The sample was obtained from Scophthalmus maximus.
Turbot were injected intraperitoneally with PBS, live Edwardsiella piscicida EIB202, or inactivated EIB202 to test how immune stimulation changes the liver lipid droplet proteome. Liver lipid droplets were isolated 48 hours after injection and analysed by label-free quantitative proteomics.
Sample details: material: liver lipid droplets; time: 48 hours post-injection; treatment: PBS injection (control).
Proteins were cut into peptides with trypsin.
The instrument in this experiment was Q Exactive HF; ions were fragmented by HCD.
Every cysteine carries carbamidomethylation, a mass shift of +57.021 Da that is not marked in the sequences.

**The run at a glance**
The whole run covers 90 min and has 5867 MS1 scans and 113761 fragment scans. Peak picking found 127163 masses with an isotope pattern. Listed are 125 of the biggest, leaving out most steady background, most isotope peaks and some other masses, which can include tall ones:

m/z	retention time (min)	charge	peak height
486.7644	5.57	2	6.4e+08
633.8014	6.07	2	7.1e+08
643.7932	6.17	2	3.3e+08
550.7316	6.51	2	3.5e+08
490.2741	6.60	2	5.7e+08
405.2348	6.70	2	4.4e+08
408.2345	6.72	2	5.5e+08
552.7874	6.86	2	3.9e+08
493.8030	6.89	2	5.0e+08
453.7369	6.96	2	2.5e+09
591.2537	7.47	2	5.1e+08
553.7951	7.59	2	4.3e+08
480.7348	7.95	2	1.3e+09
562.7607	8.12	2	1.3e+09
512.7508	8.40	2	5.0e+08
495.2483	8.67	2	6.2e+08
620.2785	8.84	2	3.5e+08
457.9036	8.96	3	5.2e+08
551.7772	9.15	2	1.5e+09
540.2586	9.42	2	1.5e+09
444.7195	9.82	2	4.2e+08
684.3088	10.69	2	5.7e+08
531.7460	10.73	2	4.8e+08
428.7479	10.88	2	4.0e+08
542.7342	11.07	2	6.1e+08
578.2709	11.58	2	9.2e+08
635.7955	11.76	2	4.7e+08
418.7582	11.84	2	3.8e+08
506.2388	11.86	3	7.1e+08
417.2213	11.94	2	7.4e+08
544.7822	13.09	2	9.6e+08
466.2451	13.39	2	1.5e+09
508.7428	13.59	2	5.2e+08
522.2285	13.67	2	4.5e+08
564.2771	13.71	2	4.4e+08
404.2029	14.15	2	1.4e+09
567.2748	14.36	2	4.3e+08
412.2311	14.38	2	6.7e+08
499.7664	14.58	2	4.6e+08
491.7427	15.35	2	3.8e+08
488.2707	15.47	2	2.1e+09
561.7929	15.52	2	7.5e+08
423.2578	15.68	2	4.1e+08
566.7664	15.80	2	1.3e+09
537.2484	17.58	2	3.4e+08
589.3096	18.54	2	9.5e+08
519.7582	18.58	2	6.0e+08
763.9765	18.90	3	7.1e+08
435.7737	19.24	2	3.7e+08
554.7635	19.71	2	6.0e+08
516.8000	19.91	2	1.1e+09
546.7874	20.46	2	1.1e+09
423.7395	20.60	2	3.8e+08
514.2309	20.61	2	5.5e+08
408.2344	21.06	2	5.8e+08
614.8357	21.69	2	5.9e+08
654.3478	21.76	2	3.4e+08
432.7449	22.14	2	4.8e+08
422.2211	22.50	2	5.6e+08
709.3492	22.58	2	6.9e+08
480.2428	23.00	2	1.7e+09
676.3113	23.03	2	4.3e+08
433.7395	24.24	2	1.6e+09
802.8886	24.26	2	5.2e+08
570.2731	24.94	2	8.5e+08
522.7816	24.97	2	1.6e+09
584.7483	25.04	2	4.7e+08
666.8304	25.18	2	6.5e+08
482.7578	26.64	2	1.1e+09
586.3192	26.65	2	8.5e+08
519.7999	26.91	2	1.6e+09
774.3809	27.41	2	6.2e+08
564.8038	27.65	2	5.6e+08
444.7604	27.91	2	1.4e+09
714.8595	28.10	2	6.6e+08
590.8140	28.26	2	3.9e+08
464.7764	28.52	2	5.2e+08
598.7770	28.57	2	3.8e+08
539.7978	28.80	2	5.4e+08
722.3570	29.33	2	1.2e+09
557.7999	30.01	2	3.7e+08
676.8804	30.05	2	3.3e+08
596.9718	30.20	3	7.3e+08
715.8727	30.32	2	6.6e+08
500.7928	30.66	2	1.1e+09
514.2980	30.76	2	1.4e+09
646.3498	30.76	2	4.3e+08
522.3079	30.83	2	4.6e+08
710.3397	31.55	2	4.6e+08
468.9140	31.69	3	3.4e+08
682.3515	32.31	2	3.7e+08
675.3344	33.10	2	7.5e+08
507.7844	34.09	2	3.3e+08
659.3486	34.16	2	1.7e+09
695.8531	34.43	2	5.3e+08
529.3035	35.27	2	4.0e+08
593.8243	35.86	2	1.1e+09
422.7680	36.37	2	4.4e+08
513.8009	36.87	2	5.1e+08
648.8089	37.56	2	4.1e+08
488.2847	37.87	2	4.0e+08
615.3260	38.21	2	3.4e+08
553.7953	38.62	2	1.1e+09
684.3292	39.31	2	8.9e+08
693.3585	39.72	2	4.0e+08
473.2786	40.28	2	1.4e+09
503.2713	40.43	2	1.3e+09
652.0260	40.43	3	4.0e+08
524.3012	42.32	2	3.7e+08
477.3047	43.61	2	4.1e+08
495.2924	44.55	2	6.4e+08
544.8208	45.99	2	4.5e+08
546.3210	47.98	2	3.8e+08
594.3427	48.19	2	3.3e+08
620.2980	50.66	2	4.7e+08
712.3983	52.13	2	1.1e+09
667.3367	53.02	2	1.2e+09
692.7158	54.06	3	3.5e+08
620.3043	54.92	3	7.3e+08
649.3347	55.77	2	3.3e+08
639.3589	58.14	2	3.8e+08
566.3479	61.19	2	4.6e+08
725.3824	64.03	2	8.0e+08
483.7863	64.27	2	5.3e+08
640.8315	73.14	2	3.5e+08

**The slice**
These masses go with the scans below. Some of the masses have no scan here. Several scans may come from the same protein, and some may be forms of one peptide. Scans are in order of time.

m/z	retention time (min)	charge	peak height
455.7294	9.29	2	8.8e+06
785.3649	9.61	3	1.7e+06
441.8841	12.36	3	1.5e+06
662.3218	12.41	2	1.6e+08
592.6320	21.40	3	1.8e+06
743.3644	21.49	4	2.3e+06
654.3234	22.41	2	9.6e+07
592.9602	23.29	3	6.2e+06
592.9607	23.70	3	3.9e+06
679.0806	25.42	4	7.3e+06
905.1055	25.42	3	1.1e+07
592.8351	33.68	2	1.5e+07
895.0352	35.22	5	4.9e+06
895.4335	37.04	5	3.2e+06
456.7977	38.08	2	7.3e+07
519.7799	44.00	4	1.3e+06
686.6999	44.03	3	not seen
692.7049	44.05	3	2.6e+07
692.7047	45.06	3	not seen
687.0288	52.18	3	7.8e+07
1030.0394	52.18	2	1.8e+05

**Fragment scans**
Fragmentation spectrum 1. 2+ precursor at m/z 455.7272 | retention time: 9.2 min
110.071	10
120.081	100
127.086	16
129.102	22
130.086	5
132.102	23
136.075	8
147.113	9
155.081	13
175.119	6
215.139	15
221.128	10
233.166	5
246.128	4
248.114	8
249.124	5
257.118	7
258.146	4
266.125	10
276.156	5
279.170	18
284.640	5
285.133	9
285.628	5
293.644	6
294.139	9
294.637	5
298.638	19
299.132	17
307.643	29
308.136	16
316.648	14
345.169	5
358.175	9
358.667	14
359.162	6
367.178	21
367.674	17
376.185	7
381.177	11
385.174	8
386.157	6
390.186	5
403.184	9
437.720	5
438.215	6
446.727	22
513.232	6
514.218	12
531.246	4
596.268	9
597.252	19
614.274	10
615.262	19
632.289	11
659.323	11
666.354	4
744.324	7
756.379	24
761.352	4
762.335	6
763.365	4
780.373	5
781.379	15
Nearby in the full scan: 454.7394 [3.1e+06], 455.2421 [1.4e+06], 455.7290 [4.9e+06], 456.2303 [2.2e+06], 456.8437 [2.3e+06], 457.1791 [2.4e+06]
Proposed peptide: QHHQTFL 90%
Source protein: Putative lysosome membrane protein 2 (SMAX5B_013777, A0A2U9CGW8)
Fragment assignments: 110.071 (Imm-H), 120.081 (Imm-F), 132.102 (y1), 221.128 (int. TF-CO), 248.114 (b2-H2O), 249.124 (int. TF), 257.118 (b4-H2O^2), 266.125 (b2), 279.170 (y2), 307.643 (b5-H2O^2), 308.136 (b5-NH3^2), 316.648 (b5^2), 381.177 (b6-H2O^2), 385.174 (b3-H2O), 386.157 (b3-NH3), 390.186 (b6^2), 403.184 (b3), 446.727 (precursor-H2O^2), 513.232 (b4-H2O), 514.218 (b4-NH3), 531.246 (b4), 614.274 (b5-H2O), 615.262 (b5-NH3), 632.289 (b5), 761.352 (b6-H2O), 762.335 (b6-NH3)

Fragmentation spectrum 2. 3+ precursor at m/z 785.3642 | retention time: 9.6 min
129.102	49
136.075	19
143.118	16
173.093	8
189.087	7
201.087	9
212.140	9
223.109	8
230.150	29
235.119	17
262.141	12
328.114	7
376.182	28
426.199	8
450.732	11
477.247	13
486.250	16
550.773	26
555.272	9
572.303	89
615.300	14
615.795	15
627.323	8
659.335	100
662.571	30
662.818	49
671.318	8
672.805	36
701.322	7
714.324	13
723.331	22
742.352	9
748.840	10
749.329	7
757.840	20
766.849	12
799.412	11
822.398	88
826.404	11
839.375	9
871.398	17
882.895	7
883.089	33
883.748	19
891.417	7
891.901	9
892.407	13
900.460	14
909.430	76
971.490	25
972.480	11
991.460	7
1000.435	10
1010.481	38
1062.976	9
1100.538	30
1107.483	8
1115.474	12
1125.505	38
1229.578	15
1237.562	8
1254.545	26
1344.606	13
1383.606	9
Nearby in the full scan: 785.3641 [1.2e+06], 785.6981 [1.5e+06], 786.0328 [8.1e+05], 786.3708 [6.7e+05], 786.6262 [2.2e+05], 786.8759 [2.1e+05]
Proposed peptide: TKPHYTATAEEDTSYSPVNDK 99%
Source protein: Putative lysosome membrane protein 2 (SMAX5B_013777, A0A2U9CGW8)
Fragment assignments: 129.102 (y1-H2O), 136.075 (Imm-Y), 173.093 (int. TA), 189.087 (int. TS), 201.087 (int. AE), 212.140 (b2-H2O), 230.150 (b2), 235.119 (int. PH), 262.141 (y2), 376.182 (y3), 426.199 (int. PVND), 450.732 (b8^2), 477.247 (b9-H2O^2), 486.250 (b9^2), 550.773 (b10^2), 555.272 (y5-NH3), 572.303 (y5), 615.300 (b11^2), 627.323 (b5), 659.335 (y6), 671.318 (int. PHYTAT), 672.805 (b12^2), 714.324 (b13-H2O^2), 723.331 (b13^2), 757.840 (b14-H2O^2), 766.849 (b14^2), 799.412 (b7), 822.398 (y7), 839.375 (b15-H2O^2), 882.895 (b16-H2O^2), 891.417 (y8-H2O), 891.901 (b16^2), 892.407 (y8-NH3), 900.460 (b8), 909.430 (y8), 971.490 (b9), 1010.481 (y9), 1062.976 (y19^2), 1100.538 (b10), 1107.483 (y10-H2O), 1125.505 (y10), 1229.578 (b11), 1254.545 (y11), 1344.606 (b12), 1383.606 (y12)

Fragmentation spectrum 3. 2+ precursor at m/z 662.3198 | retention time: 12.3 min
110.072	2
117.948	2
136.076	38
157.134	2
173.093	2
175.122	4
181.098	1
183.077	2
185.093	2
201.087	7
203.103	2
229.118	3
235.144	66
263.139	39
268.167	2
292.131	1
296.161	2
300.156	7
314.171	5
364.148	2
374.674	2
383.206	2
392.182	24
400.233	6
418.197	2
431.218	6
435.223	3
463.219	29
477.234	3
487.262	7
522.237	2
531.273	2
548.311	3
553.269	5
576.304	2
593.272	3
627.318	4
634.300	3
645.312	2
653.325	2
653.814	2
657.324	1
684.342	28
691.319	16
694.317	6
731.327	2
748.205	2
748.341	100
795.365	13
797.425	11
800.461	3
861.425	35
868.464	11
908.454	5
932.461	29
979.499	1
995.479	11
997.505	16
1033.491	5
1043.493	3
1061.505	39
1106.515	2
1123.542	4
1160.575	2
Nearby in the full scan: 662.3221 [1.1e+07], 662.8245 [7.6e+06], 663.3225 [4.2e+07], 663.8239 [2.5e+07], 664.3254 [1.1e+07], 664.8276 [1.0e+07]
Proposed peptide: YVEAIGGM[+15.9949]SPQR 99%
Source protein: Putative lysosome membrane protein 2 (SMAX5B_013777, A0A2U9CGW8)
Fragment assignments: 136.076 (Imm-Y), 173.093 (int. EA-CO), 183.077 (int. EA-H2O), 185.093 (int. SP), 201.087 (int. EA), 229.118 (int. VE), 235.144 (a2), 263.139 (b2), 296.161 (int. EAI-H2O), 300.156 (int. VEA), 314.171 (int. EAI), 374.674 (y7^2), 383.206 (y3-NH3), 392.182 (b3), 400.233 (y3), 431.218 (y8^2), 435.223 (a4), 463.219 (b4), 487.262 (y4), 548.311 (a5), 576.304 (b5), 627.318 (y6-CH4SO), 634.300 (y5), 653.814 (precursor-NH3^2), 684.342 (y7-CH4SO), 691.319 (y6), 748.341 (y7), 797.425 (y8-CH4SO), 861.425 (y8), 868.464 (y9-CH4SO), 932.461 (y9), 997.505 (y10-CH4SO), 1043.493 (y10-H2O), 1061.505 (y10), 1160.575 (y11)

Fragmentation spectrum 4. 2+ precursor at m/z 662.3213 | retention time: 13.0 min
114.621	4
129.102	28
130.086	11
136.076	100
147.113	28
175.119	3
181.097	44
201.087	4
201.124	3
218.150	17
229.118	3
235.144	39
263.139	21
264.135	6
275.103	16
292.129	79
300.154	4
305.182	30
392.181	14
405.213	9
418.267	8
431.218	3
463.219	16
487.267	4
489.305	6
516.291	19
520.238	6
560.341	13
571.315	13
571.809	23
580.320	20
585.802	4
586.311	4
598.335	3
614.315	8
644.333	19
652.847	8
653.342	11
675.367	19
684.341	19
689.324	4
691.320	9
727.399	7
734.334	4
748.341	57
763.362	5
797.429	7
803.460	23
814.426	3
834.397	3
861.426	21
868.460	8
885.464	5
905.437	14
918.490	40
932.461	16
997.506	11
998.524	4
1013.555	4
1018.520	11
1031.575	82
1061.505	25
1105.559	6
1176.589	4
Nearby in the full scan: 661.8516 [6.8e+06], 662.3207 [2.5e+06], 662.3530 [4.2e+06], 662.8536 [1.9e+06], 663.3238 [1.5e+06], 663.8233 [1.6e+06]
Same precursor as scan 3. The peaks in common include scan 3's b4, y4, y6, y7, y8, y8^2, y9 and y10.
Proposed peptide: YVEAIGGM[+15.9949]SPQR 99%
Source protein: Putative lysosome membrane protein 2 (SMAX5B_013777, A0A2U9CGW8)
Fragment assignments: 136.076 (Imm-Y), 175.119 (y1), 235.144 (a2), 263.139 (b2), 300.154 (int. VEA), 392.181 (b3), 431.218 (y8^2), 463.219 (b4), 487.267 (y4), 684.341 (y7-CH4SO), 691.320 (y6), 748.341 (y7), 797.429 (y8-CH4SO), 861.426 (y8), 868.460 (y9-CH4SO), 932.461 (y9), 997.506 (y10-CH4SO), 1061.505 (y10)
Looks chimeric with: YQLDKDAAISAK, 2+, precursor 661.85. Ions: 147.113 (y1), 218.150 (y2), 292.129 (b2), 305.182 (y3), 405.213 (b3), 418.267 (y4), 489.305 (y5), 520.238 (b4), 560.341 (y6), 675.367 (y7), 763.362 (b6), 803.460 (y8), 834.397 (b7), 905.437 (b8), 918.490 (y9), 1018.520 (b9), 1031.575 (y10), 1105.559 (b10), 1176.589 (b11)

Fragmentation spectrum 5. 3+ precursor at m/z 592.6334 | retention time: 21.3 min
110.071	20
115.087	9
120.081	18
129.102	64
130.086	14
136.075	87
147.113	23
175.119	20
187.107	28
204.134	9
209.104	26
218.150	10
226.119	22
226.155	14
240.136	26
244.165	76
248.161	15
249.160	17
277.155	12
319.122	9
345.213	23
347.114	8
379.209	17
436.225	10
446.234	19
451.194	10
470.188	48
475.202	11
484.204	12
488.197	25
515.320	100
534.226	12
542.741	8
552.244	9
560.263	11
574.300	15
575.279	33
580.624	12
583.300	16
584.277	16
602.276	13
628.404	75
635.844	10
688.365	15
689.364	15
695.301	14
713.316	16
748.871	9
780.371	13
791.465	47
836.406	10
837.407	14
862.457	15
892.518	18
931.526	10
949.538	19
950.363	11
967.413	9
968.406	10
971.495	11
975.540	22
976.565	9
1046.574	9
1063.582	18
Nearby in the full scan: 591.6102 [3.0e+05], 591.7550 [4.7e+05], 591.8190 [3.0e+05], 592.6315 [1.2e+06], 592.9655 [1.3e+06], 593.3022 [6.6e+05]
Proposed peptide: EKDDPQNGTYIGLTPK 99%
Source protein: Putative lysosome membrane protein 2 (SMAX5B_013777, A0A2U9CGW8)
Fragment assignments: 129.102 (y1-H2O), 130.086 (y1-NH3), 136.075 (Imm-Y), 147.113 (y1), 226.119 (int. PQ), 226.155 (y2-H2O), 240.136 (b2-H2O), 244.165 (y2), 249.160 (y5-H2O^2), 277.155 (int. YI), 345.213 (y3), 470.188 (b4-H2O), 484.204 (b9-H2O^2), 488.197 (b4), 515.320 (y5), 628.404 (y6), 635.844 (y12-H2O^2), 695.301 (b6-H2O), 713.316 (b6), 791.465 (y7), 892.518 (y8), 931.526 (y9-H2O), 949.538 (y9), 967.413 (b9-H2O), 968.406 (b9-NH3), 1063.582 (y10)

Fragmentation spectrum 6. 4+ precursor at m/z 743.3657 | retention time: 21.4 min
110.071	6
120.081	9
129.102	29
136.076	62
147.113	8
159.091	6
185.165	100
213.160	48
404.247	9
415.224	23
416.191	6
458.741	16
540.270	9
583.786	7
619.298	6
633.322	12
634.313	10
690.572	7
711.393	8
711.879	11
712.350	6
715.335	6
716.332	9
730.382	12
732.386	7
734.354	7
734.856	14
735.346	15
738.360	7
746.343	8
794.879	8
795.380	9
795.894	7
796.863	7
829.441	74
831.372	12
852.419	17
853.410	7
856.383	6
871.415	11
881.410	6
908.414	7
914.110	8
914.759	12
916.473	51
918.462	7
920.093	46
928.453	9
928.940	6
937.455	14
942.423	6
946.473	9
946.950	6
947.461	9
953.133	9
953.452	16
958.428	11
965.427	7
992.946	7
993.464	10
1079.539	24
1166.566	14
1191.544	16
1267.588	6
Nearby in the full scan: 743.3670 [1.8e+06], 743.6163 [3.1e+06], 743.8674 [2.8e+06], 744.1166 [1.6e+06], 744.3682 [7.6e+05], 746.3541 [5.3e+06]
Proposed peptide: IVFTKPHYTATAEEDTSYSPVNDKEK 99%
Source protein: Putative lysosome membrane protein 2 (SMAX5B_013777, A0A2U9CGW8)
Fragment assignments: 110.071 (Imm-H), 120.081 (Imm-F), 129.102 (y1-H2O), 136.076 (Imm-Y), 147.113 (y1), 185.165 (a2), 213.160 (b2), 404.247 (y3), 415.224 (y7^2), 458.741 (y8^2), 540.270 (y9^2), 583.786 (y10^2), 633.322 (y5), 634.313 (y11^2), 730.382 (b13^2), 732.386 (y6), 829.441 (y7), 852.419 (b15^2), 856.383 (y15^2), 916.473 (y8), 920.093 (y24^3), 937.455 (b17-H2O^2), 942.423 (y17^2), 946.473 (b17^2), 953.133 (y25^3), 992.946 (y18^2), 1079.539 (y9), 1166.566 (y10), 1191.544 (y21^2)

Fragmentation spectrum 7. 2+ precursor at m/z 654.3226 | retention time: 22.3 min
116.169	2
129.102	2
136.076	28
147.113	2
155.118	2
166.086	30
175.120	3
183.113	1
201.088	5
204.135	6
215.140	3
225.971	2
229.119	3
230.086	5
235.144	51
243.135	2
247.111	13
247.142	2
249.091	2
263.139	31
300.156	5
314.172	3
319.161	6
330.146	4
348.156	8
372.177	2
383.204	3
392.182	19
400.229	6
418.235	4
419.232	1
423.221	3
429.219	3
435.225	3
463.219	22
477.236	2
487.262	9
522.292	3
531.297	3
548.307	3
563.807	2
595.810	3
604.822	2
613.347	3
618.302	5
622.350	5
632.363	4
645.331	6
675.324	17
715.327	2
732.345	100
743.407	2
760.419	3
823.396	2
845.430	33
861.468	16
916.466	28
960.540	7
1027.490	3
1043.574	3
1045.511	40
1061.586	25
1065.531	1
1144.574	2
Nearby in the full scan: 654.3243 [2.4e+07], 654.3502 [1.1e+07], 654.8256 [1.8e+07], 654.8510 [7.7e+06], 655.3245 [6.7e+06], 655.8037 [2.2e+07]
Relative to scan 3, the neutral mass is about 15.99 Da lighter. The peaks in common include that scan's b2, b3, b4, y3 and y4. Shifted by that mass, divided by the ion's charge: that scan's y5 to 618.302, y6 to 675.324, y7 to 732.345, y8 to 845.430, y8^2 to 423.221.
Proposed peptide: YVEAIGGMSPQR 99%
Source protein: Putative lysosome membrane protein 2 (SMAX5B_013777, A0A2U9CGW8)
Fragment assignments: 136.076 (Imm-Y), 175.120 (y1), 201.088 (int. EA), 229.119 (int. VE), 235.144 (a2), 263.139 (b2), 300.156 (int. VEA), 314.172 (int. EAI), 383.204 (y3-NH3), 392.182 (b3), 400.229 (y3), 423.221 (y8^2), 435.225 (a4), 463.219 (b4), 487.262 (y4), 618.302 (y5), 675.324 (y6), 732.345 (y7), 845.430 (y8), 916.466 (y9), 1027.490 (y10-H2O), 1045.511 (y10), 1144.574 (y11)
Looks chimeric with: VM[+15.9949]TVTQTLVDGK, 2+, precursor 654.35. Ions: 147.113 (y1), 204.135 (y2), 247.111 (b2), 319.161 (y3), 348.156 (b3), 632.363 (y6), 760.419 (y7), 861.468 (y8), 960.540 (y9), 1061.586 (y10)

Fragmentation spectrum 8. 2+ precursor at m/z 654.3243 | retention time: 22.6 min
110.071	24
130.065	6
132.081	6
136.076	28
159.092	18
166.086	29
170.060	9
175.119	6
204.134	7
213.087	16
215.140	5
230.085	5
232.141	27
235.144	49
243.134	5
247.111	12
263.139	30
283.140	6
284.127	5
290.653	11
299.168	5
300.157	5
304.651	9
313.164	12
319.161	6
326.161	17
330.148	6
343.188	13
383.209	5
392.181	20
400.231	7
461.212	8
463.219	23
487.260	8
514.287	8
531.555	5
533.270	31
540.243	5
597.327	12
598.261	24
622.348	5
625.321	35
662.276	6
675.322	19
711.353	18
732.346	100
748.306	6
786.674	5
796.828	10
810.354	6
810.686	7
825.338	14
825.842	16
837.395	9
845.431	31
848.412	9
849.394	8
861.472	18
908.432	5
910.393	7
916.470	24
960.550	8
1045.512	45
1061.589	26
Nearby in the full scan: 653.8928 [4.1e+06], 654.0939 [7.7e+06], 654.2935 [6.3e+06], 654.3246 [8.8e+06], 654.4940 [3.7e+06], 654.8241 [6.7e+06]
Same precursor as scan 7 and at about the same time. Shared peaks include scan 7's y1, y3, y4, y6, y7, y8, y9 and y10.
Proposed peptide: YVEAIGGMSPQR 99%
Source protein: Putative lysosome membrane protein 2 (SMAX5B_013777, A0A2U9CGW8)
Fragment assignments: 136.076 (Imm-Y), 175.119 (y1), 235.144 (a2), 263.139 (b2), 300.157 (int. VEA), 383.209 (y3-NH3), 392.181 (b3), 400.231 (y3), 463.219 (b4), 487.260 (y4), 675.322 (y6), 732.346 (y7), 845.431 (y8), 916.470 (y9), 1045.512 (y10)
Looks chimeric with: WRPGQPDAWTNHGLGPGDEDCAHLHNDGR, 5+, precursor 653.89. Ions: 232.141 (y2), 343.188 (b2), 461.212 (y4), 625.321 (b5), 711.353 (y6), 837.395 (b7), 848.412 (y7), 908.432 (b8)

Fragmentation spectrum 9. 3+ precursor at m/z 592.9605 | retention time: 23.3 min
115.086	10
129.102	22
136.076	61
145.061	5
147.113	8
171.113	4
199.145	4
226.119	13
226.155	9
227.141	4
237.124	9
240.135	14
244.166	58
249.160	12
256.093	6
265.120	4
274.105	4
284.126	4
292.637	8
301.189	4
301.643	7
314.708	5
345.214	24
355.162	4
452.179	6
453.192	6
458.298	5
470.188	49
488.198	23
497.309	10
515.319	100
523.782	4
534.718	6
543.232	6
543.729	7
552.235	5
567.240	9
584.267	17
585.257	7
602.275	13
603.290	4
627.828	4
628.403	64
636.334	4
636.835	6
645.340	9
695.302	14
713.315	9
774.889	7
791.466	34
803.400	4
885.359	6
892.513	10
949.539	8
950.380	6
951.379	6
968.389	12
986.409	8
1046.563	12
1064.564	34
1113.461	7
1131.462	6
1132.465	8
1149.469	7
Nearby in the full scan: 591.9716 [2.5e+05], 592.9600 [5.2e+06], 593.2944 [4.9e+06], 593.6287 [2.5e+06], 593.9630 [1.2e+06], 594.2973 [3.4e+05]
Relative to scan 5, the neutral mass is about 0.98 Da heavier. The peaks in common include scan 5's y1, y2, y3, y5, y6, y7, y8 and y9. Shifted by that mass: that scan's y10 to 1064.564.
Proposed peptide: EKDDPQN[+0.9840]GTYIGLTPK 99%
Source protein: Putative lysosome membrane protein 2 (SMAX5B_013777, A0A2U9CGW8)
Fragment assignments: 129.102 (y1-H2O), 136.076 (Imm-Y), 147.113 (y1), 171.113 (int. IG), 226.119 (int. PQ), 226.155 (y2-H2O), 227.141 (y2-NH3), 237.124 (int. TY-CO), 240.135 (b2-H2O), 244.166 (y2), 249.160 (y5-H2O^2), 256.093 (int. N[+0.9840]GT-H2O), 265.120 (int. TY), 274.105 (int. N[+0.9840]GT), 284.126 (b5-H2O^2), 314.708 (y6^2), 345.214 (y3), 355.162 (b3-H2O), 458.298 (y4), 470.188 (b4-H2O), 488.198 (b4), 497.309 (y5-H2O), 515.319 (y5), 523.782 (y10-H2O^2), 567.240 (b5-H2O), 585.257 (b5), 628.403 (y6), 636.334 (y12-H2O^2), 636.835 (y12-H2O^2 iso1), 645.340 (y12^2), 695.302 (b6-H2O), 713.315 (b6), 791.466 (y7), 885.359 (b8), 892.513 (y8), 949.539 (y9), 968.389 (b9-H2O), 986.409 (b9), 1064.564 (y10), 1131.462 (b10-H2O), 1132.465 (b10-H2O iso1), 1149.469 (b10)

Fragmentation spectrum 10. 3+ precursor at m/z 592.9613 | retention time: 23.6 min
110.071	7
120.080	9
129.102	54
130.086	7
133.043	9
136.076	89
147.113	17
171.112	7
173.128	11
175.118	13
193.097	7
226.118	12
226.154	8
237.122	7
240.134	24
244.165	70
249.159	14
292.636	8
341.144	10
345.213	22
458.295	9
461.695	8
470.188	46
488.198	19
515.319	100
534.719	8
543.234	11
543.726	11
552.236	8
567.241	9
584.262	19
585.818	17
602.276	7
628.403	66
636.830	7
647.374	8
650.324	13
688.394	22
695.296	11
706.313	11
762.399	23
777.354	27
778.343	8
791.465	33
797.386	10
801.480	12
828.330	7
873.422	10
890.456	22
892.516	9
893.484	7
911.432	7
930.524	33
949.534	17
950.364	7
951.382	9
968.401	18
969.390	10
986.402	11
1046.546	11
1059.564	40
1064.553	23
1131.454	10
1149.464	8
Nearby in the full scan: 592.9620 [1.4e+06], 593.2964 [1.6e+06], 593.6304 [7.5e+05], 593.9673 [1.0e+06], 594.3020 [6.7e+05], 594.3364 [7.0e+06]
The same precursor as scan 9 and at about the same time. Recurring here: scan 9's y3, y4, y5, y6, y7, y8, y9 and y10.
Proposed peptide: EKDDPQN[+0.9840]GTYIGLTPK 99%
Source protein: Putative lysosome membrane protein 2 (SMAX5B_013777, A0A2U9CGW8)
Fragment assignments: 129.102 (y1-H2O), 130.086 (y1-NH3), 136.076 (Imm-Y), 147.113 (y1), 171.112 (int. IG), 226.118 (int. PQ), 226.154 (y2-H2O), 240.134 (b2-H2O), 244.165 (y2), 249.159 (y5-H2O^2), 341.144 (int. DPQ), 345.213 (y3), 458.295 (y4), 470.188 (b4-H2O), 488.198 (b4), 515.319 (y5), 567.241 (b5-H2O), 628.403 (y6), 636.830 (y12-NH3^2), 695.296 (b6-H2O), 791.465 (y7), 828.330 (b7), 892.516 (y8), 949.534 (y9), 968.401 (b9-H2O), 969.390 (b9-NH3), 986.402 (b9), 1046.546 (y10-H2O), 1064.553 (y10), 1131.454 (b10-H2O), 1149.464 (b10)

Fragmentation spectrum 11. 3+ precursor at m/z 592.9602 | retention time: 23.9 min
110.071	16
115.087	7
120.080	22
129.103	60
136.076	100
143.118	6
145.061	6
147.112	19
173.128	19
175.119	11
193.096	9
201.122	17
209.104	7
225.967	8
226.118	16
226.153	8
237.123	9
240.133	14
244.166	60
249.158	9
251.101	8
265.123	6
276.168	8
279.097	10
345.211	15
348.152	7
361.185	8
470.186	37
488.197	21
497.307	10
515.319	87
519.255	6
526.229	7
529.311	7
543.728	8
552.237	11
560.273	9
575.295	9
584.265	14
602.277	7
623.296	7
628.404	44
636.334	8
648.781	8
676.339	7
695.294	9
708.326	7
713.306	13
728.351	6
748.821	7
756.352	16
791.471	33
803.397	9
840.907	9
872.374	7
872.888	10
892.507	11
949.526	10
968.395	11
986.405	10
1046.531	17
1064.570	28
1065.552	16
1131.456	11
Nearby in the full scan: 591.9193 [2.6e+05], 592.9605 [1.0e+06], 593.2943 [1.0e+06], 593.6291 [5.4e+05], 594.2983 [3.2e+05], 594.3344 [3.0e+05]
Same precursor as scan 9. Recurring here: that scan's y2, y3, y5, y6, y7, y8, y9 and y10.
Proposed peptide: EKDDPQN[+0.9840]GTYIGLTPK 90%
Source protein: Putative lysosome membrane protein 2 (SMAX5B_013777, A0A2U9CGW8)
Fragment assignments: 129.103 (y1-H2O), 136.076 (Imm-Y), 147.112 (y1), 226.118 (int. PQ), 226.153 (y2-H2O), 240.133 (b2-H2O), 244.166 (y2), 249.158 (y5-H2O^2), 345.211 (y3), 348.152 (b6-H2O^2), 470.186 (b4-H2O), 488.197 (b4), 497.307 (y5-H2O), 515.319 (y5), 628.404 (y6), 636.334 (y12-H2O^2), 695.294 (b6-H2O), 708.326 (b13-NH3^2), 713.306 (b6), 791.471 (y7), 892.507 (y8), 949.526 (y9), 968.395 (b9-H2O), 986.405 (b9), 1046.531 (y10-H2O), 1064.570 (y10), 1131.456 (b10-H2O)

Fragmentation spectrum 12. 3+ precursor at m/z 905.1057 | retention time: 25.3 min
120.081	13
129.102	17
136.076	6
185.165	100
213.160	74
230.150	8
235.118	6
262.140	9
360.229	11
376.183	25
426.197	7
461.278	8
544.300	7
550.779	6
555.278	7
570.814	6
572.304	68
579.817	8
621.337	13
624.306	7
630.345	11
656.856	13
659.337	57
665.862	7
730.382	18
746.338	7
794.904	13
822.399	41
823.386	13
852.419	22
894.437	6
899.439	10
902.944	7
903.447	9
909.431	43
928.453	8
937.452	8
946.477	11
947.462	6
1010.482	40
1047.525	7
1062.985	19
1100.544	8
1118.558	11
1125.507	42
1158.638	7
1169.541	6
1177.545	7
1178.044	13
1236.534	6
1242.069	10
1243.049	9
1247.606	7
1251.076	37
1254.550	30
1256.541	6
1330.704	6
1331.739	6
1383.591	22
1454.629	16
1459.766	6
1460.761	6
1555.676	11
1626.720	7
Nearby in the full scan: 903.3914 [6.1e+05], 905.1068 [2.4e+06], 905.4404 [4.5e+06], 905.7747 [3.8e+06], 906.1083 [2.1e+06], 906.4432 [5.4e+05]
Compared with scan 6, the neutral mass is about 257.14 Da lighter. The peaks in common include scan 6's b2, b13^2 and b15^2. Shifted by that mass: that scan's y5 to 376.183 (y3 here), y7 to 572.304 (y5 here), y8 to 659.337 (y6 here), y9 to 822.399 (y7 here), y10 to 909.431 (y8 here).
Proposed peptide: IVFTKPHYTATAEEDTSYSPVNDK 99%
Source protein: Putative lysosome membrane protein 2 (SMAX5B_013777, A0A2U9CGW8)
Fragment assignments: 120.081 (Imm-F), 129.102 (y1-H2O), 136.076 (Imm-Y), 185.165 (a2), 213.160 (b2), 230.150 (int. TK), 235.118 (int. PH), 262.140 (y2), 360.229 (b3), 376.183 (y3), 426.197 (int. PVND), 461.278 (b4), 544.300 (b9^2), 555.278 (y5-NH3), 570.814 (b10-H2O^2), 572.304 (y5), 579.817 (b10^2), 621.337 (b11-H2O^2), 630.345 (b11^2), 656.856 (b12-H2O^2), 659.337 (y6), 665.862 (b12^2), 730.382 (b13^2), 794.904 (b14^2), 822.399 (y7), 852.419 (b15^2), 894.437 (b16-NH3^2), 902.944 (b16^2), 903.447 (b16^2 iso1), 909.431 (y8), 937.452 (b17-H2O^2), 1010.482 (y9), 1125.507 (y10), 1158.638 (b10), 1177.545 (y21^2), 1178.044 (y21^2 iso1), 1236.534 (y11-H2O), 1242.069 (y22-H2O^2), 1251.076 (y22^2), 1254.550 (y11), 1383.591 (y12), 1454.629 (y13), 1459.766 (b13), 1460.761 (b13 iso1), 1555.676 (y14), 1626.720 (y15)

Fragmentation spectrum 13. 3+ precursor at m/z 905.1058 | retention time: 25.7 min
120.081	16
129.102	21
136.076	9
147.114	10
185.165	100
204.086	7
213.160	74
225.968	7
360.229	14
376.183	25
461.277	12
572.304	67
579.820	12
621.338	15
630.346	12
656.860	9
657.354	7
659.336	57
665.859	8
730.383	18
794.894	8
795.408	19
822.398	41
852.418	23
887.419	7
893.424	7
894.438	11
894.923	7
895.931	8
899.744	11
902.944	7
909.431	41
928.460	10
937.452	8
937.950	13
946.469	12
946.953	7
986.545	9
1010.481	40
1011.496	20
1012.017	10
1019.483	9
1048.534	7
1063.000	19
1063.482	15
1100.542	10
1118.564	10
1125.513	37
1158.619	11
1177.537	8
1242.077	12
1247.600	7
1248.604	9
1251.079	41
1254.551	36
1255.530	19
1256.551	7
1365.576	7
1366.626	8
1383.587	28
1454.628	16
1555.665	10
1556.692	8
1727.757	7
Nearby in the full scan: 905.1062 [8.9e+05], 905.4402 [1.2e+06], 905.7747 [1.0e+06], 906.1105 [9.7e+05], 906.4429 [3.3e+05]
The same precursor as scan 12 and at about the same time. Shared peaks include that scan's y9, y10, y11, y12, y13, y14, y21^2 and y22^2.
Proposed peptide: IVFTKPHYTATAEEDTSYSPVNDK 99%
Source protein: Putative lysosome membrane protein 2 (SMAX5B_013777, A0A2U9CGW8)
Fragment assignments: 120.081 (Imm-F), 129.102 (y1-H2O), 136.076 (Imm-Y), 147.114 (y1), 185.165 (a2), 213.160 (b2), 360.229 (b3), 376.183 (y3), 461.277 (b4), 572.304 (y5), 579.820 (b10^2), 621.338 (b11-H2O^2), 630.346 (b11^2), 656.860 (b12-H2O^2), 657.354 (b12-NH3^2), 659.336 (y6), 665.859 (b12^2), 730.383 (b13^2), 794.894 (b14^2), 822.398 (y7), 852.418 (b15^2), 894.438 (b16-NH3^2), 902.944 (b16^2), 909.431 (y8), 937.452 (b17-H2O^2), 937.950 (b17-NH3^2), 946.469 (b17^2), 986.545 (b8), 1010.481 (y9), 1019.483 (b18-NH3^2), 1063.000 (b19-NH3^2), 1125.513 (y10), 1158.619 (b10), 1177.537 (y21^2), 1242.077 (y22-H2O^2), 1251.079 (y22^2), 1254.551 (y11), 1365.576 (y12-H2O), 1383.587 (y12), 1454.628 (y13), 1555.665 (y14), 1727.757 (y16)

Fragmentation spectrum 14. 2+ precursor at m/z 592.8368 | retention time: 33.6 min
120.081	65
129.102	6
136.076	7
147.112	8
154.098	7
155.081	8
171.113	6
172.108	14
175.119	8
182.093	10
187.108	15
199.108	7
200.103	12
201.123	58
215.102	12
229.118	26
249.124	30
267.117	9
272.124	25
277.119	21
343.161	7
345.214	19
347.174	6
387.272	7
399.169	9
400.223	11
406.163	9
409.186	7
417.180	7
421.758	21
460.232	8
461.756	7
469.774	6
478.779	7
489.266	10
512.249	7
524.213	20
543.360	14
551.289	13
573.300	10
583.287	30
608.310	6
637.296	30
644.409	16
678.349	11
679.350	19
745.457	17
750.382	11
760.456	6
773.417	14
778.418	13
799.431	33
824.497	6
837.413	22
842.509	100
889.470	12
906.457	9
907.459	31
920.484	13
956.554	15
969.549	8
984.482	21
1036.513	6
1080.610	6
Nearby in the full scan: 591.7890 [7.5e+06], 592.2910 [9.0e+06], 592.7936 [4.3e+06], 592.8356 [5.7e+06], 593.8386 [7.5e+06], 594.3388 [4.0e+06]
Proposed peptide: DLNPTTGVIVR 99%
Source protein: Putative lysosome membrane protein 2 (SMAX5B_013777, A0A2U9CGW8)
Fragment assignments: 175.119 (y1), 201.123 (a2), 229.118 (b2), 343.161 (b3), 387.272 (y3), 421.758 (y8^2), 469.774 (y9-H2O^2), 478.779 (y9^2), 543.360 (y5), 644.409 (y6), 745.457 (y7), 824.497 (y8-H2O), 842.509 (y8), 956.554 (y9)

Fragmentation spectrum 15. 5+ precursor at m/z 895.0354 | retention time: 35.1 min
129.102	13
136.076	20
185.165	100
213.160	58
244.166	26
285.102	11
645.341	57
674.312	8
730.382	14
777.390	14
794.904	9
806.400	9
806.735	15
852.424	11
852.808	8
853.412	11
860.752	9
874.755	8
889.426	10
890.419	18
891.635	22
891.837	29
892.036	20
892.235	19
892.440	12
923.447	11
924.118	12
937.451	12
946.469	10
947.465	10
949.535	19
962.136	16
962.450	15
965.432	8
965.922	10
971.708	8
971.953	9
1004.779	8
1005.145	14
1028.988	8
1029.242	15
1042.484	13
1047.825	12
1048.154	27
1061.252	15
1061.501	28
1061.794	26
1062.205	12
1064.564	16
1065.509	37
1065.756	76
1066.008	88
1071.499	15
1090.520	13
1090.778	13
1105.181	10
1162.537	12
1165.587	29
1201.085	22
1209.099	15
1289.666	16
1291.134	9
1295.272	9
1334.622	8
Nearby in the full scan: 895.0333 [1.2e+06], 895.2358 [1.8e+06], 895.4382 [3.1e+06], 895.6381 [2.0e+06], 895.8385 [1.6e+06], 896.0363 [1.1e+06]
Against scan 10, this peptide measures about 2694.28 Da heavier. The peaks in common include that scan's y2, y9 and y10.
Proposed peptide: IVFTKPHYTATAEEDTSYSPVNDKEKDDPQN[+0.9840]GTYIGLTPK 90%
Source protein: Putative lysosome membrane protein 2 (SMAX5B_013777, A0A2U9CGW8)
Fragment assignments: 129.102 (y1-H2O), 136.076 (Imm-Y), 185.165 (a2), 213.160 (b2), 244.166 (y2), 645.341 (y12^2), 730.382 (b13^2), 777.390 (y21^3), 794.904 (b14^2), 806.400 (y22^3), 806.735 (y22^3 iso1), 852.424 (b15^2), 860.752 (y23^3), 891.635 (precursor-NH3^5), 891.837 (precursor-NH3^5 iso1), 892.036 (precursor-NH3^5 iso2), 892.235 (precursor-NH3^5 iso3), 923.447 (y25^3), 937.451 (b17-H2O^2), 949.535 (y9), 1047.825 (y28^3), 1048.154 (y28^3 iso1), 1061.501 (b28^3), 1064.564 (y10), 1071.499 (b19^2), 1105.181 (y30^3), 1162.537 (y32^3), 1165.587 (y21^2), 1209.099 (y22^2), 1289.666 (y12)

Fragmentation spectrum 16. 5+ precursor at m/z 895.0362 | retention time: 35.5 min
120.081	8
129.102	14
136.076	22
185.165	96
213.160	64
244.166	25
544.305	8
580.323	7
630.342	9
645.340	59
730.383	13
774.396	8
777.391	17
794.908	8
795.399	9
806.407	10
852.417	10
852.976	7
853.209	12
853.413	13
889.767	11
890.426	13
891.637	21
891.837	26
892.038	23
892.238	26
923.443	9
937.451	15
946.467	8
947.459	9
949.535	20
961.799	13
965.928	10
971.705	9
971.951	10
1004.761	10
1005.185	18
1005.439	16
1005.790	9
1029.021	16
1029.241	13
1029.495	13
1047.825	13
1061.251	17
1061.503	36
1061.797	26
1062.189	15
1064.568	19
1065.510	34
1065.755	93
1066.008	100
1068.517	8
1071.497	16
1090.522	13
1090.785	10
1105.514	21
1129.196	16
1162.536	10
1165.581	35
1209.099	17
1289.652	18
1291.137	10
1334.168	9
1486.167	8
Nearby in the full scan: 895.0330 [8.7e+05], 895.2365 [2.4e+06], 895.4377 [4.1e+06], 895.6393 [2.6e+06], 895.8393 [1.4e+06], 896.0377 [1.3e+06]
The same precursor as scan 15 and at about the same time. Recurring here: that scan's y12^2, y21^2, y21^3, y22^2, y22^3, y25^3, y28^3 and y32^3.
Proposed peptide: IVFTKPHYTATAEEDTSYSPVNDKEKDDPQN[+0.9840]GTYIGLTPK 90%
Source protein: Putative lysosome membrane protein 2 (SMAX5B_013777, A0A2U9CGW8)
Fragment assignments: 120.081 (Imm-F), 129.102 (y1-H2O), 136.076 (Imm-Y), 185.165 (a2), 213.160 (b2), 244.166 (y2), 544.305 (b9^2), 630.342 (b11^2), 645.340 (y12^2), 730.383 (b13^2), 777.391 (y21^3), 794.908 (b14^2), 806.407 (y22^3), 852.417 (b15^2), 889.767 (y24^3), 891.637 (precursor-NH3^5), 891.837 (precursor-NH3^5 iso1), 892.038 (precursor-NH3^5 iso2), 892.238 (precursor-NH3^5 iso3), 923.443 (y25^3), 937.451 (b17-H2O^2), 946.467 (b17^2), 949.535 (y9), 961.799 (y26^3), 1047.825 (y28^3), 1061.503 (b28^3), 1064.568 (y10), 1071.497 (b19^2), 1162.536 (y32^3), 1165.581 (y21^2), 1209.099 (y22^2), 1289.652 (y12), 1334.168 (y24^2)

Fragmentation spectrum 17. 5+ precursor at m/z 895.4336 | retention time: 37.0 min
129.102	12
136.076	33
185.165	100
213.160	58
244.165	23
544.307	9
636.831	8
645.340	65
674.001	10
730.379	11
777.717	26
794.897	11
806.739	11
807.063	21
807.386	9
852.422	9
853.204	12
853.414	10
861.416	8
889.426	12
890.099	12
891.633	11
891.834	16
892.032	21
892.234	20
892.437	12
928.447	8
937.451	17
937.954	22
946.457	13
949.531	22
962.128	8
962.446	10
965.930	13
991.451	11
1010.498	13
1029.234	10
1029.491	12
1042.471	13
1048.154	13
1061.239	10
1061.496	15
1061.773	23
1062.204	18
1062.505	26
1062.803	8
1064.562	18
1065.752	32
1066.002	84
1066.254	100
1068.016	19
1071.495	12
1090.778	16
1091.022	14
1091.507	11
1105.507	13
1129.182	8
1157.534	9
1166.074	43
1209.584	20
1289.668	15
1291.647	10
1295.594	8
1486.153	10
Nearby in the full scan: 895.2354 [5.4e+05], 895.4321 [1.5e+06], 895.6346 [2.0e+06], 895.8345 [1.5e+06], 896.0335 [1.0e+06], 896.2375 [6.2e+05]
Proposed peptide: IVFTKPHYTATAEEDTSYSPVNDKEKDDPQN[+0.9840]GTYIGLTPK picked at isotope +2 90%
Source protein: Putative lysosome membrane protein 2 (SMAX5B_013777, A0A2U9CGW8)
Fragment assignments: 129.102 (y1-H2O), 136.076 (Imm-Y), 185.165 (a2), 213.160 (b2), 244.165 (y2), 544.307 (b9^2), 636.831 (y12-NH3^2), 645.340 (y12^2), 674.001 (y18^3), 730.379 (b13^2), 794.897 (b14^2), 852.422 (b15^2), 891.633 (precursor-NH3^5), 891.834 (precursor-NH3^5 iso1), 892.032 (precursor-NH3^5 iso2), 892.234 (precursor-NH3^5 iso3), 937.451 (b17-H2O^2), 937.954 (b17-NH3^2), 946.457 (b17^2), 949.531 (y9), 1010.498 (y18^2), 1061.496 (b28^3), 1062.505 (b19-H2O^2), 1064.562 (y10), 1071.495 (b19^2), 1289.668 (y12)

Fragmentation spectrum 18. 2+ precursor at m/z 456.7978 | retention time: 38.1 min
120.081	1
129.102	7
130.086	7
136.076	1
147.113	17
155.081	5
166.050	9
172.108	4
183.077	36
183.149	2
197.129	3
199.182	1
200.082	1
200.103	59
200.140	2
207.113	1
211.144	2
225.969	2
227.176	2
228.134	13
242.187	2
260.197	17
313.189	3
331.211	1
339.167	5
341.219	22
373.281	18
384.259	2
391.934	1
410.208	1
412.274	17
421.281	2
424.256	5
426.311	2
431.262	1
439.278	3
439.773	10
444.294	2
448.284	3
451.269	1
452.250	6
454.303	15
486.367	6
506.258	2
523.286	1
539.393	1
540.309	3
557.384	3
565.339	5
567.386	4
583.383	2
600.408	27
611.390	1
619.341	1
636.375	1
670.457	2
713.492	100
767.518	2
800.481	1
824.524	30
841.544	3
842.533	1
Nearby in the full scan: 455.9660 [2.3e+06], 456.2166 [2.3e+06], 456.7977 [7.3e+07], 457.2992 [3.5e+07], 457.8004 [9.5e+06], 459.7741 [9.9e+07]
Proposed peptide: AQINILIK 50%; or AQLNIILK 50%
Source protein: Putative lysosome membrane protein 2 (SMAX5B_013777, A0A2U9CGW8)
Fragment assignments (first sequence): 129.102 (y1-H2O), 130.086 (y1-NH3), 147.113 (y1), 172.108 (a2), 183.077 (b2-NH3), 199.182 (int. IL-CO), 200.103 (b2), 200.140 (int. IN-CO), 227.176 (int. IL), 228.134 (int. IN), 242.187 (y2-H2O), 260.197 (y2), 313.189 (b3), 341.219 (int. INI), 373.281 (y3), 410.208 (b4-NH3), 421.281 (y7^2), 448.284 (precursor-NH3^2), 454.303 (int. INIL), 486.367 (y4), 523.286 (b5-NH3), 540.309 (b5), 583.383 (y5-NH3), 600.408 (y5), 636.375 (b6-NH3), 713.492 (y6), 824.524 (y7-NH3), 841.544 (y7)

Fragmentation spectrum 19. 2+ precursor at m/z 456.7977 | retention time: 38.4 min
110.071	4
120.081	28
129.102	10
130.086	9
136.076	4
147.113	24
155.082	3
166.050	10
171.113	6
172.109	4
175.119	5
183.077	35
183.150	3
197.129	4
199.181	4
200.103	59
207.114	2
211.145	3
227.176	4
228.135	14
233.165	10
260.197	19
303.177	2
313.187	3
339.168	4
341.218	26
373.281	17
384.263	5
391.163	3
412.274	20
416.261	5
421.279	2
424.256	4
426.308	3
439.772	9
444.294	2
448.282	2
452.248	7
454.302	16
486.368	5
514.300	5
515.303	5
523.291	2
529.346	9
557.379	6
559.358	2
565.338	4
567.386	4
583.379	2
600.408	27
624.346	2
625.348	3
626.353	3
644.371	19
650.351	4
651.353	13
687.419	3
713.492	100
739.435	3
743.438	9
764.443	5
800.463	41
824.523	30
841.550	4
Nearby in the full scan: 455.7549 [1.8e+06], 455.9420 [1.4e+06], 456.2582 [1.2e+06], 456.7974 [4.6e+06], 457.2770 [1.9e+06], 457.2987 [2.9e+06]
Proposed peptide: AQINILIK 50%; or AQLNIILK 50%
Source protein: Putative lysosome membrane protein 2 (SMAX5B_013777, A0A2U9CGW8)
Fragment assignments (first sequence): 129.102 (y1-H2O), 130.086 (y1-NH3), 147.113 (y1), 172.109 (a2), 183.077 (b2-NH3), 199.181 (int. IL-CO), 200.103 (b2), 227.176 (int. IL), 228.135 (int. IN), 260.197 (y2), 313.187 (b3), 341.218 (int. INI), 373.281 (y3), 421.279 (y7^2), 448.282 (precursor-NH3^2), 454.302 (int. INIL), 486.368 (y4), 523.291 (b5-NH3), 583.379 (y5-NH3), 600.408 (y5), 713.492 (y6), 824.523 (y7-NH3), 841.550 (y7)
Looks chimeric with: IGVDLLQR, 2+, precursor 457.28. Ions: 171.113 (b2), 175.119 (y1), 303.177 (y2), 416.261 (y3), 529.346 (y4), 644.371 (y5), 739.435 (b7), 743.438 (y6), 800.463 (y7)

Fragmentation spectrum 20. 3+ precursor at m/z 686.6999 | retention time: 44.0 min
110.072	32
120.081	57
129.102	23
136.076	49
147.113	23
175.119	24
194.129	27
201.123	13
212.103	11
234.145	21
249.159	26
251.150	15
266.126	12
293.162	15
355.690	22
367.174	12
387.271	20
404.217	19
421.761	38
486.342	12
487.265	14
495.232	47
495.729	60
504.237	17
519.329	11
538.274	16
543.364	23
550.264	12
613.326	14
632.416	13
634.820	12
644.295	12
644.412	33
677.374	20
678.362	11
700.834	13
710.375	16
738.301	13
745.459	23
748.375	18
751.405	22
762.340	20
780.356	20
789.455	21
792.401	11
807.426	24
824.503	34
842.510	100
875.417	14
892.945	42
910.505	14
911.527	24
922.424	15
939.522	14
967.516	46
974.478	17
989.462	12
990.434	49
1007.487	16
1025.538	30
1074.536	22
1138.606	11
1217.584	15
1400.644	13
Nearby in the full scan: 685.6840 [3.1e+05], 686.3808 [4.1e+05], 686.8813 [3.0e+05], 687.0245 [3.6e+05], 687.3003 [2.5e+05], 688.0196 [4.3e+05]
Proposed peptide: unassigned

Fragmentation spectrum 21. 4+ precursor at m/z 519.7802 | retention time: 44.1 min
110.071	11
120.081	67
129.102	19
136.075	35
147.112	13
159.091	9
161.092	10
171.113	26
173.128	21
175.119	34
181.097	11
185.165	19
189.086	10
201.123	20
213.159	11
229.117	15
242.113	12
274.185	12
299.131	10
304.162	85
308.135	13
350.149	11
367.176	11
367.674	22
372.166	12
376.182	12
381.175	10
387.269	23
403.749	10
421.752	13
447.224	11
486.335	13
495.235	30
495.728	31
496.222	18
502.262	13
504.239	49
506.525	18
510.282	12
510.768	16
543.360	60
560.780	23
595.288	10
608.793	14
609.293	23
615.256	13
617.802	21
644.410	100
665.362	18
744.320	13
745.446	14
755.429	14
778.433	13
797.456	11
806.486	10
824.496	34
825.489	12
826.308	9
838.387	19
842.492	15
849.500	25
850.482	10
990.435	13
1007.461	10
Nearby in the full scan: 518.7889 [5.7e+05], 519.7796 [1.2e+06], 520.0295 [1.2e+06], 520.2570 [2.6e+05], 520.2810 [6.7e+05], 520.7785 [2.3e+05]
Compared with scan 14, this peptide measures about 891.43 Da heavier. Shared peaks include scan 14's y1, y3, y5, y6, y7 and y8^2.
Proposed peptide: QHHQTFLDLNPTTGVIVR 99%
Source protein: Putative lysosome membrane protein 2 (SMAX5B_013777, A0A2U9CGW8)
Fragment assignments: 110.071 (Imm-H), 120.081 (Imm-F), 175.119 (y1), 185.165 (int. VI-CO), 201.123 (int. LD-CO), 213.159 (int. VI), 229.117 (int. LD), 274.185 (y2), 308.135 (b5-NH3^2), 376.182 (int. FLD), 381.175 (b6-H2O^2), 387.269 (y3), 421.752 (y8^2), 486.335 (y4), 495.235 (b8-H2O^2), 495.728 (b8-NH3^2), 504.239 (b8^2), 543.360 (y5), 560.780 (b9^2), 608.793 (b10-H2O^2), 609.293 (b10-NH3^2), 615.256 (b5-NH3), 617.802 (b10^2), 644.410 (y6), 745.446 (y7), 824.496 (y8-H2O), 825.489 (y8-NH3), 990.435 (b8-NH3), 1007.461 (b8)

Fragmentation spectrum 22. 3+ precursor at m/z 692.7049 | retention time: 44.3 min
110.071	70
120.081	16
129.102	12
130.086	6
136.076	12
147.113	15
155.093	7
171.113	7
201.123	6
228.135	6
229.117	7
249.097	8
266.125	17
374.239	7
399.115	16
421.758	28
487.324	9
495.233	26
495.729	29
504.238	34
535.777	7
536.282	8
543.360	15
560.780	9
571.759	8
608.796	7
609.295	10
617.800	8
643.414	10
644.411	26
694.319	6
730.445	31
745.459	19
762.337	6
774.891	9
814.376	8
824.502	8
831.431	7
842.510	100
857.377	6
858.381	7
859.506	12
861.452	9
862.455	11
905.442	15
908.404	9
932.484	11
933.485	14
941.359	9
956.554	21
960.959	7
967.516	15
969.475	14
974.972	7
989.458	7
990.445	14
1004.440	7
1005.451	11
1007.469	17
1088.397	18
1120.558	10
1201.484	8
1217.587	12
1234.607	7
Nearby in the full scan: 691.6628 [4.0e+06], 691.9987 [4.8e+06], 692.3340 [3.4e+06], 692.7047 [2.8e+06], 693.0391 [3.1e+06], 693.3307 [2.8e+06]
Same neutral mass as scan 21, in a different charge state and at about the same time. Shared peaks include scan 21's b8, b8^2, b9^2, b10^2, y5, y6, y7 and y8^2.
Proposed peptide: QHHQTFLDLNPTTGVIVR 90%
Source protein: Putative lysosome membrane protein 2 (SMAX5B_013777, A0A2U9CGW8)
Fragment assignments: 110.071 (Imm-H), 120.081 (Imm-F), 201.123 (int. LD-CO), 228.135 (int. LN), 229.117 (int. LD), 249.097 (b2-NH3), 266.125 (b2), 421.758 (y8^2), 495.233 (b8-H2O^2), 495.729 (b8-NH3^2), 504.238 (b8^2), 543.360 (y5), 560.780 (b9^2), 608.796 (b10-H2O^2), 609.295 (b10-NH3^2), 617.800 (b10^2), 644.411 (y6), 745.459 (y7), 762.337 (b6-NH3), 824.502 (y8-H2O), 842.510 (y8), 956.554 (y9), 989.458 (b8-H2O), 990.445 (b8-NH3), 1007.469 (b8), 1120.558 (b9), 1234.607 (b10)
Looks chimeric with: HQEVAEYFHAGLENMGLK, 3+, precursor 691.66. Ions: 147.113 (y1), 694.319 (b6), 857.377 (b7), 861.452 (y8), 932.484 (y9)

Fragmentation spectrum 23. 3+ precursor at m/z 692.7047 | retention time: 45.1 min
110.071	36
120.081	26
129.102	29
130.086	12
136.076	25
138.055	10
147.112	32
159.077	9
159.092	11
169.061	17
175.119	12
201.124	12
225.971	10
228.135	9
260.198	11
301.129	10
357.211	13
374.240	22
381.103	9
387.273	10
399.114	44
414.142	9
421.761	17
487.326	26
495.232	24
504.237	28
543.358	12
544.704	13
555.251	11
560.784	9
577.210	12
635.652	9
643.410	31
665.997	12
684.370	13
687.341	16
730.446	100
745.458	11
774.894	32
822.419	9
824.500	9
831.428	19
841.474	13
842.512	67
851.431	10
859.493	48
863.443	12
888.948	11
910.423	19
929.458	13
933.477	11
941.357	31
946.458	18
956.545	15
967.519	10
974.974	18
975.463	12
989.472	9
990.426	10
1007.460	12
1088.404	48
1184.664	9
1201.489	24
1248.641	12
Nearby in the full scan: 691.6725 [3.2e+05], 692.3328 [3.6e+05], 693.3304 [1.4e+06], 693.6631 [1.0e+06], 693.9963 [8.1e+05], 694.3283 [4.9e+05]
Same neutral mass as scan 21, in a different charge state. The peaks in common include that scan's b8, b8^2, b9^2, y1, y3, y5, y7 and y8^2.
Proposed peptide: QHHQTFLDLNPTTGVIVR 90%
Source protein: Putative lysosome membrane protein 2 (SMAX5B_013777, A0A2U9CGW8)
Fragment assignments: 110.071 (Imm-H), 120.081 (Imm-F), 175.119 (y1), 387.273 (y3), 421.761 (y8^2), 495.232 (b8-H2O^2), 504.237 (b8^2), 543.358 (y5), 560.784 (b9^2), 745.458 (y7), 824.500 (y8-H2O), 842.512 (y8), 956.545 (y9), 989.472 (b8-H2O), 990.426 (b8-NH3), 1007.460 (b8), 1184.664 (y11)

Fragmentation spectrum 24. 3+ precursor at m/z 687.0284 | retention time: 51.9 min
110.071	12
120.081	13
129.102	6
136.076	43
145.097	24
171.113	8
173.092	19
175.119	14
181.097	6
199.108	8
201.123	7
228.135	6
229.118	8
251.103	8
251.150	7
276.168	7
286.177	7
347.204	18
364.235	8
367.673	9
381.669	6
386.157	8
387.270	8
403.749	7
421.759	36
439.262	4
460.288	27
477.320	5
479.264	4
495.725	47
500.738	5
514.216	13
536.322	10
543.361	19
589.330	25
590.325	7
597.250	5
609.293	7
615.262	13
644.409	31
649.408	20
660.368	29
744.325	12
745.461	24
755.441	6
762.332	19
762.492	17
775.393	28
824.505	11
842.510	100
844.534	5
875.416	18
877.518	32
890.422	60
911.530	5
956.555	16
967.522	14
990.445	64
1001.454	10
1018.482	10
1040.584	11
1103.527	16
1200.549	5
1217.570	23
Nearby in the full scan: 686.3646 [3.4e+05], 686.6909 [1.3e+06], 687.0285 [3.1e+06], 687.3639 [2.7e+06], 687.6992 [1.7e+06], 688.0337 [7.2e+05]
Relative to scan 21, the neutral mass is about 17.03 Da lighter. Shared peaks include that scan's y1, y3, y5, y6, y7 and y8^2. Shifted by that mass, divided by the ion's charge: scan 21's b8 to 990.445, b8^2 to 495.725, b10^2 to 609.293.
Proposed peptide: [-17.0265]-QHHQTFLDLNPTTGVIVR 99%
Source protein: Putative lysosome membrane protein 2 (SMAX5B_013777, A0A2U9CGW8)
Fragment assignments: 110.071 (Imm-H), 120.081 (Imm-F), 171.113 (int. PT-CO), 175.119 (y1), 181.097 (int. PT-H2O), 199.108 (int. PT), 201.123 (int. LD-CO), 228.135 (int. LN), 229.118 (int. LD), 381.669 (b6^2), 386.157 (b3), 387.270 (y3), 421.759 (y8^2), 495.725 (b8^2), 514.216 (b4), 543.361 (y5), 597.250 (b5-H2O), 609.293 (b10^2), 615.262 (b5), 644.409 (y6), 744.325 (b6-H2O), 745.461 (y7), 762.332 (b6), 824.505 (y8-H2O), 842.510 (y8), 875.416 (b7), 956.555 (y9), 990.445 (b8), 1103.527 (b9), 1200.549 (b10-NH3), 1217.570 (b10)
Looks chimeric with: TAIIHLINYQDDAELATR, 3+, precursor 686.35. Ions: 173.092 (b2), 276.168 (y2), 286.177 (b3), 347.204 (y3), 460.288 (y4), 536.322 (b5), 589.330 (y5), 649.408 (b6), 660.368 (y6), 762.492 (b7), 775.393 (y7), 890.422 (y8), 1018.482 (y9)

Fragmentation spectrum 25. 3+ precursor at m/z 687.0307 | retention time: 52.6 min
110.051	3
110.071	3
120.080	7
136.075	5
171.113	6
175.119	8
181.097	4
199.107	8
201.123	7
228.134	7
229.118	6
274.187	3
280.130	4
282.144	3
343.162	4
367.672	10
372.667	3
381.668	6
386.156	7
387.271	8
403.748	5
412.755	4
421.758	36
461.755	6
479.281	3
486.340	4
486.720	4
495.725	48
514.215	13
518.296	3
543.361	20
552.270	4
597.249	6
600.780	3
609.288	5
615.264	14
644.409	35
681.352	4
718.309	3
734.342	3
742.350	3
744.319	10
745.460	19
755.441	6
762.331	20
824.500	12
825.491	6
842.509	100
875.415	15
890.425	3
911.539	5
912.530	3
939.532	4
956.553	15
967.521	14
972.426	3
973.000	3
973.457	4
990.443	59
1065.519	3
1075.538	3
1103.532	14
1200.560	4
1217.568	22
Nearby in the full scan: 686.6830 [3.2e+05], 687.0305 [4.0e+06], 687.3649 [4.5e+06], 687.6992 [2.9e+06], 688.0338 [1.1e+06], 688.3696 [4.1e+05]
The same precursor as scan 24. Recurring here: that scan's y1, y3, y5, y6, y7, y8, y8^2 and y9.
Proposed peptide: [-17.0265]-QHHQTFLDLNPTTGVIVR 99%
Source protein: Putative lysosome membrane protein 2 (SMAX5B_013777, A0A2U9CGW8)
Fragment assignments: 110.071 (Imm-H), 120.080 (Imm-F), 171.113 (int. PT-CO), 175.119 (y1), 181.097 (int. PT-H2O), 199.107 (int. PT), 201.123 (int. LD-CO), 228.134 (int. LN), 229.118 (int. LD), 274.187 (y2), 343.162 (int. DLN), 372.667 (b6-H2O^2), 381.668 (b6^2), 386.156 (b3), 387.271 (y3), 412.755 (y8-H2O^2), 421.758 (y8^2), 486.340 (y4), 486.720 (b8-H2O^2), 495.725 (b8^2), 514.215 (b4), 543.361 (y5), 552.270 (b9^2), 597.249 (b5-H2O), 600.780 (b10-NH3^2), 609.288 (b10^2), 615.264 (b5), 644.409 (y6), 681.352 (precursor-NH3^3), 734.342 (a6), 744.319 (b6-H2O), 745.460 (y7), 762.331 (b6), 824.500 (y8-H2O), 842.509 (y8), 875.415 (b7), 939.532 (y9-NH3), 956.553 (y9), 972.426 (b8-H2O), 990.443 (b8), 1075.538 (a9), 1103.532 (b9), 1217.568 (b10)

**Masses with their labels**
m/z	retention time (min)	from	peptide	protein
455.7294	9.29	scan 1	QHHQTFL	Putative lysosome membrane protein 2 (A0A2U9CGW8)
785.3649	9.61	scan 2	TKPHYTATAEEDTSYSPVNDK	Putative lysosome membrane protein 2 (A0A2U9CGW8)
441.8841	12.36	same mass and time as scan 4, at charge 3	YVEAIGGM[+15.9949]SPQR	Putative lysosome membrane protein 2 (A0A2U9CGW8)
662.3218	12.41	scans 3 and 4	YVEAIGGM[+15.9949]SPQR	Putative lysosome membrane protein 2 (A0A2U9CGW8)
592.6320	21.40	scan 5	EKDDPQNGTYIGLTPK	Putative lysosome membrane protein 2 (A0A2U9CGW8)
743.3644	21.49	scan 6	IVFTKPHYTATAEEDTSYSPVNDKEK	Putative lysosome membrane protein 2 (A0A2U9CGW8)
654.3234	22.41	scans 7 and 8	YVEAIGGMSPQR	Putative lysosome membrane protein 2 (A0A2U9CGW8)
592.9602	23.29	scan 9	EKDDPQN[+0.9840]GTYIGLTPK	Putative lysosome membrane protein 2 (A0A2U9CGW8)
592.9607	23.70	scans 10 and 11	EKDDPQN[+0.9840]GTYIGLTPK	Putative lysosome membrane protein 2 (A0A2U9CGW8)
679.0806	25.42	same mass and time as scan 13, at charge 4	IVFTKPHYTATAEEDTSYSPVNDK	Putative lysosome membrane protein 2 (A0A2U9CGW8)
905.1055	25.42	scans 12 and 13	IVFTKPHYTATAEEDTSYSPVNDK	Putative lysosome membrane protein 2 (A0A2U9CGW8)
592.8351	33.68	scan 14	DLNPTTGVIVR	Putative lysosome membrane protein 2 (A0A2U9CGW8)
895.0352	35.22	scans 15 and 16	IVFTKPHYTATAEEDTSYSPVNDKEKDDPQN[+0.9840]GTYIGLTPK	Putative lysosome membrane protein 2 (A0A2U9CGW8)
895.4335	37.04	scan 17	IVFTKPHYTATAEEDTSYSPVNDKEKDDPQN[+0.9840]GTYIGLTPK picked at isotope +2	Putative lysosome membrane protein 2 (A0A2U9CGW8)
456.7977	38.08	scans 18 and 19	AQINILIK (I or L uncertain)	Putative lysosome membrane protein 2 (A0A2U9CGW8)
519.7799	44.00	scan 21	QHHQTFLDLNPTTGVIVR	Putative lysosome membrane protein 2 (A0A2U9CGW8)
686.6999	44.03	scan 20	unassigned	-
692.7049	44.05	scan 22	QHHQTFLDLNPTTGVIVR	Putative lysosome membrane protein 2 (A0A2U9CGW8)
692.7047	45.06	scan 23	QHHQTFLDLNPTTGVIVR	Putative lysosome membrane protein 2 (A0A2U9CGW8)
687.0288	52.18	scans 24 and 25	[-17.0265]-QHHQTFLDLNPTTGVIVR	Putative lysosome membrane protein 2 (A0A2U9CGW8)
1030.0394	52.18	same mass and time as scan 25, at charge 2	[-17.0265]-QHHQTFLDLNPTTGVIVR	Putative lysosome membrane protein 2 (A0A2U9CGW8)

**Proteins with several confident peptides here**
- Scans 1, 2, 3, 4, 5, 6, 7, 8, 9, 10, 11, 12, 13, 14, 15, 16, 17, 18, 19, 21, 22, 23, 24 and 25: 10 peptides of Putative lysosome membrane protein 2 (SMAX5B_013777, A0A2U9CGW8). These scans cover residues 405-434, 439-446 and 526-565 of its 570 residues.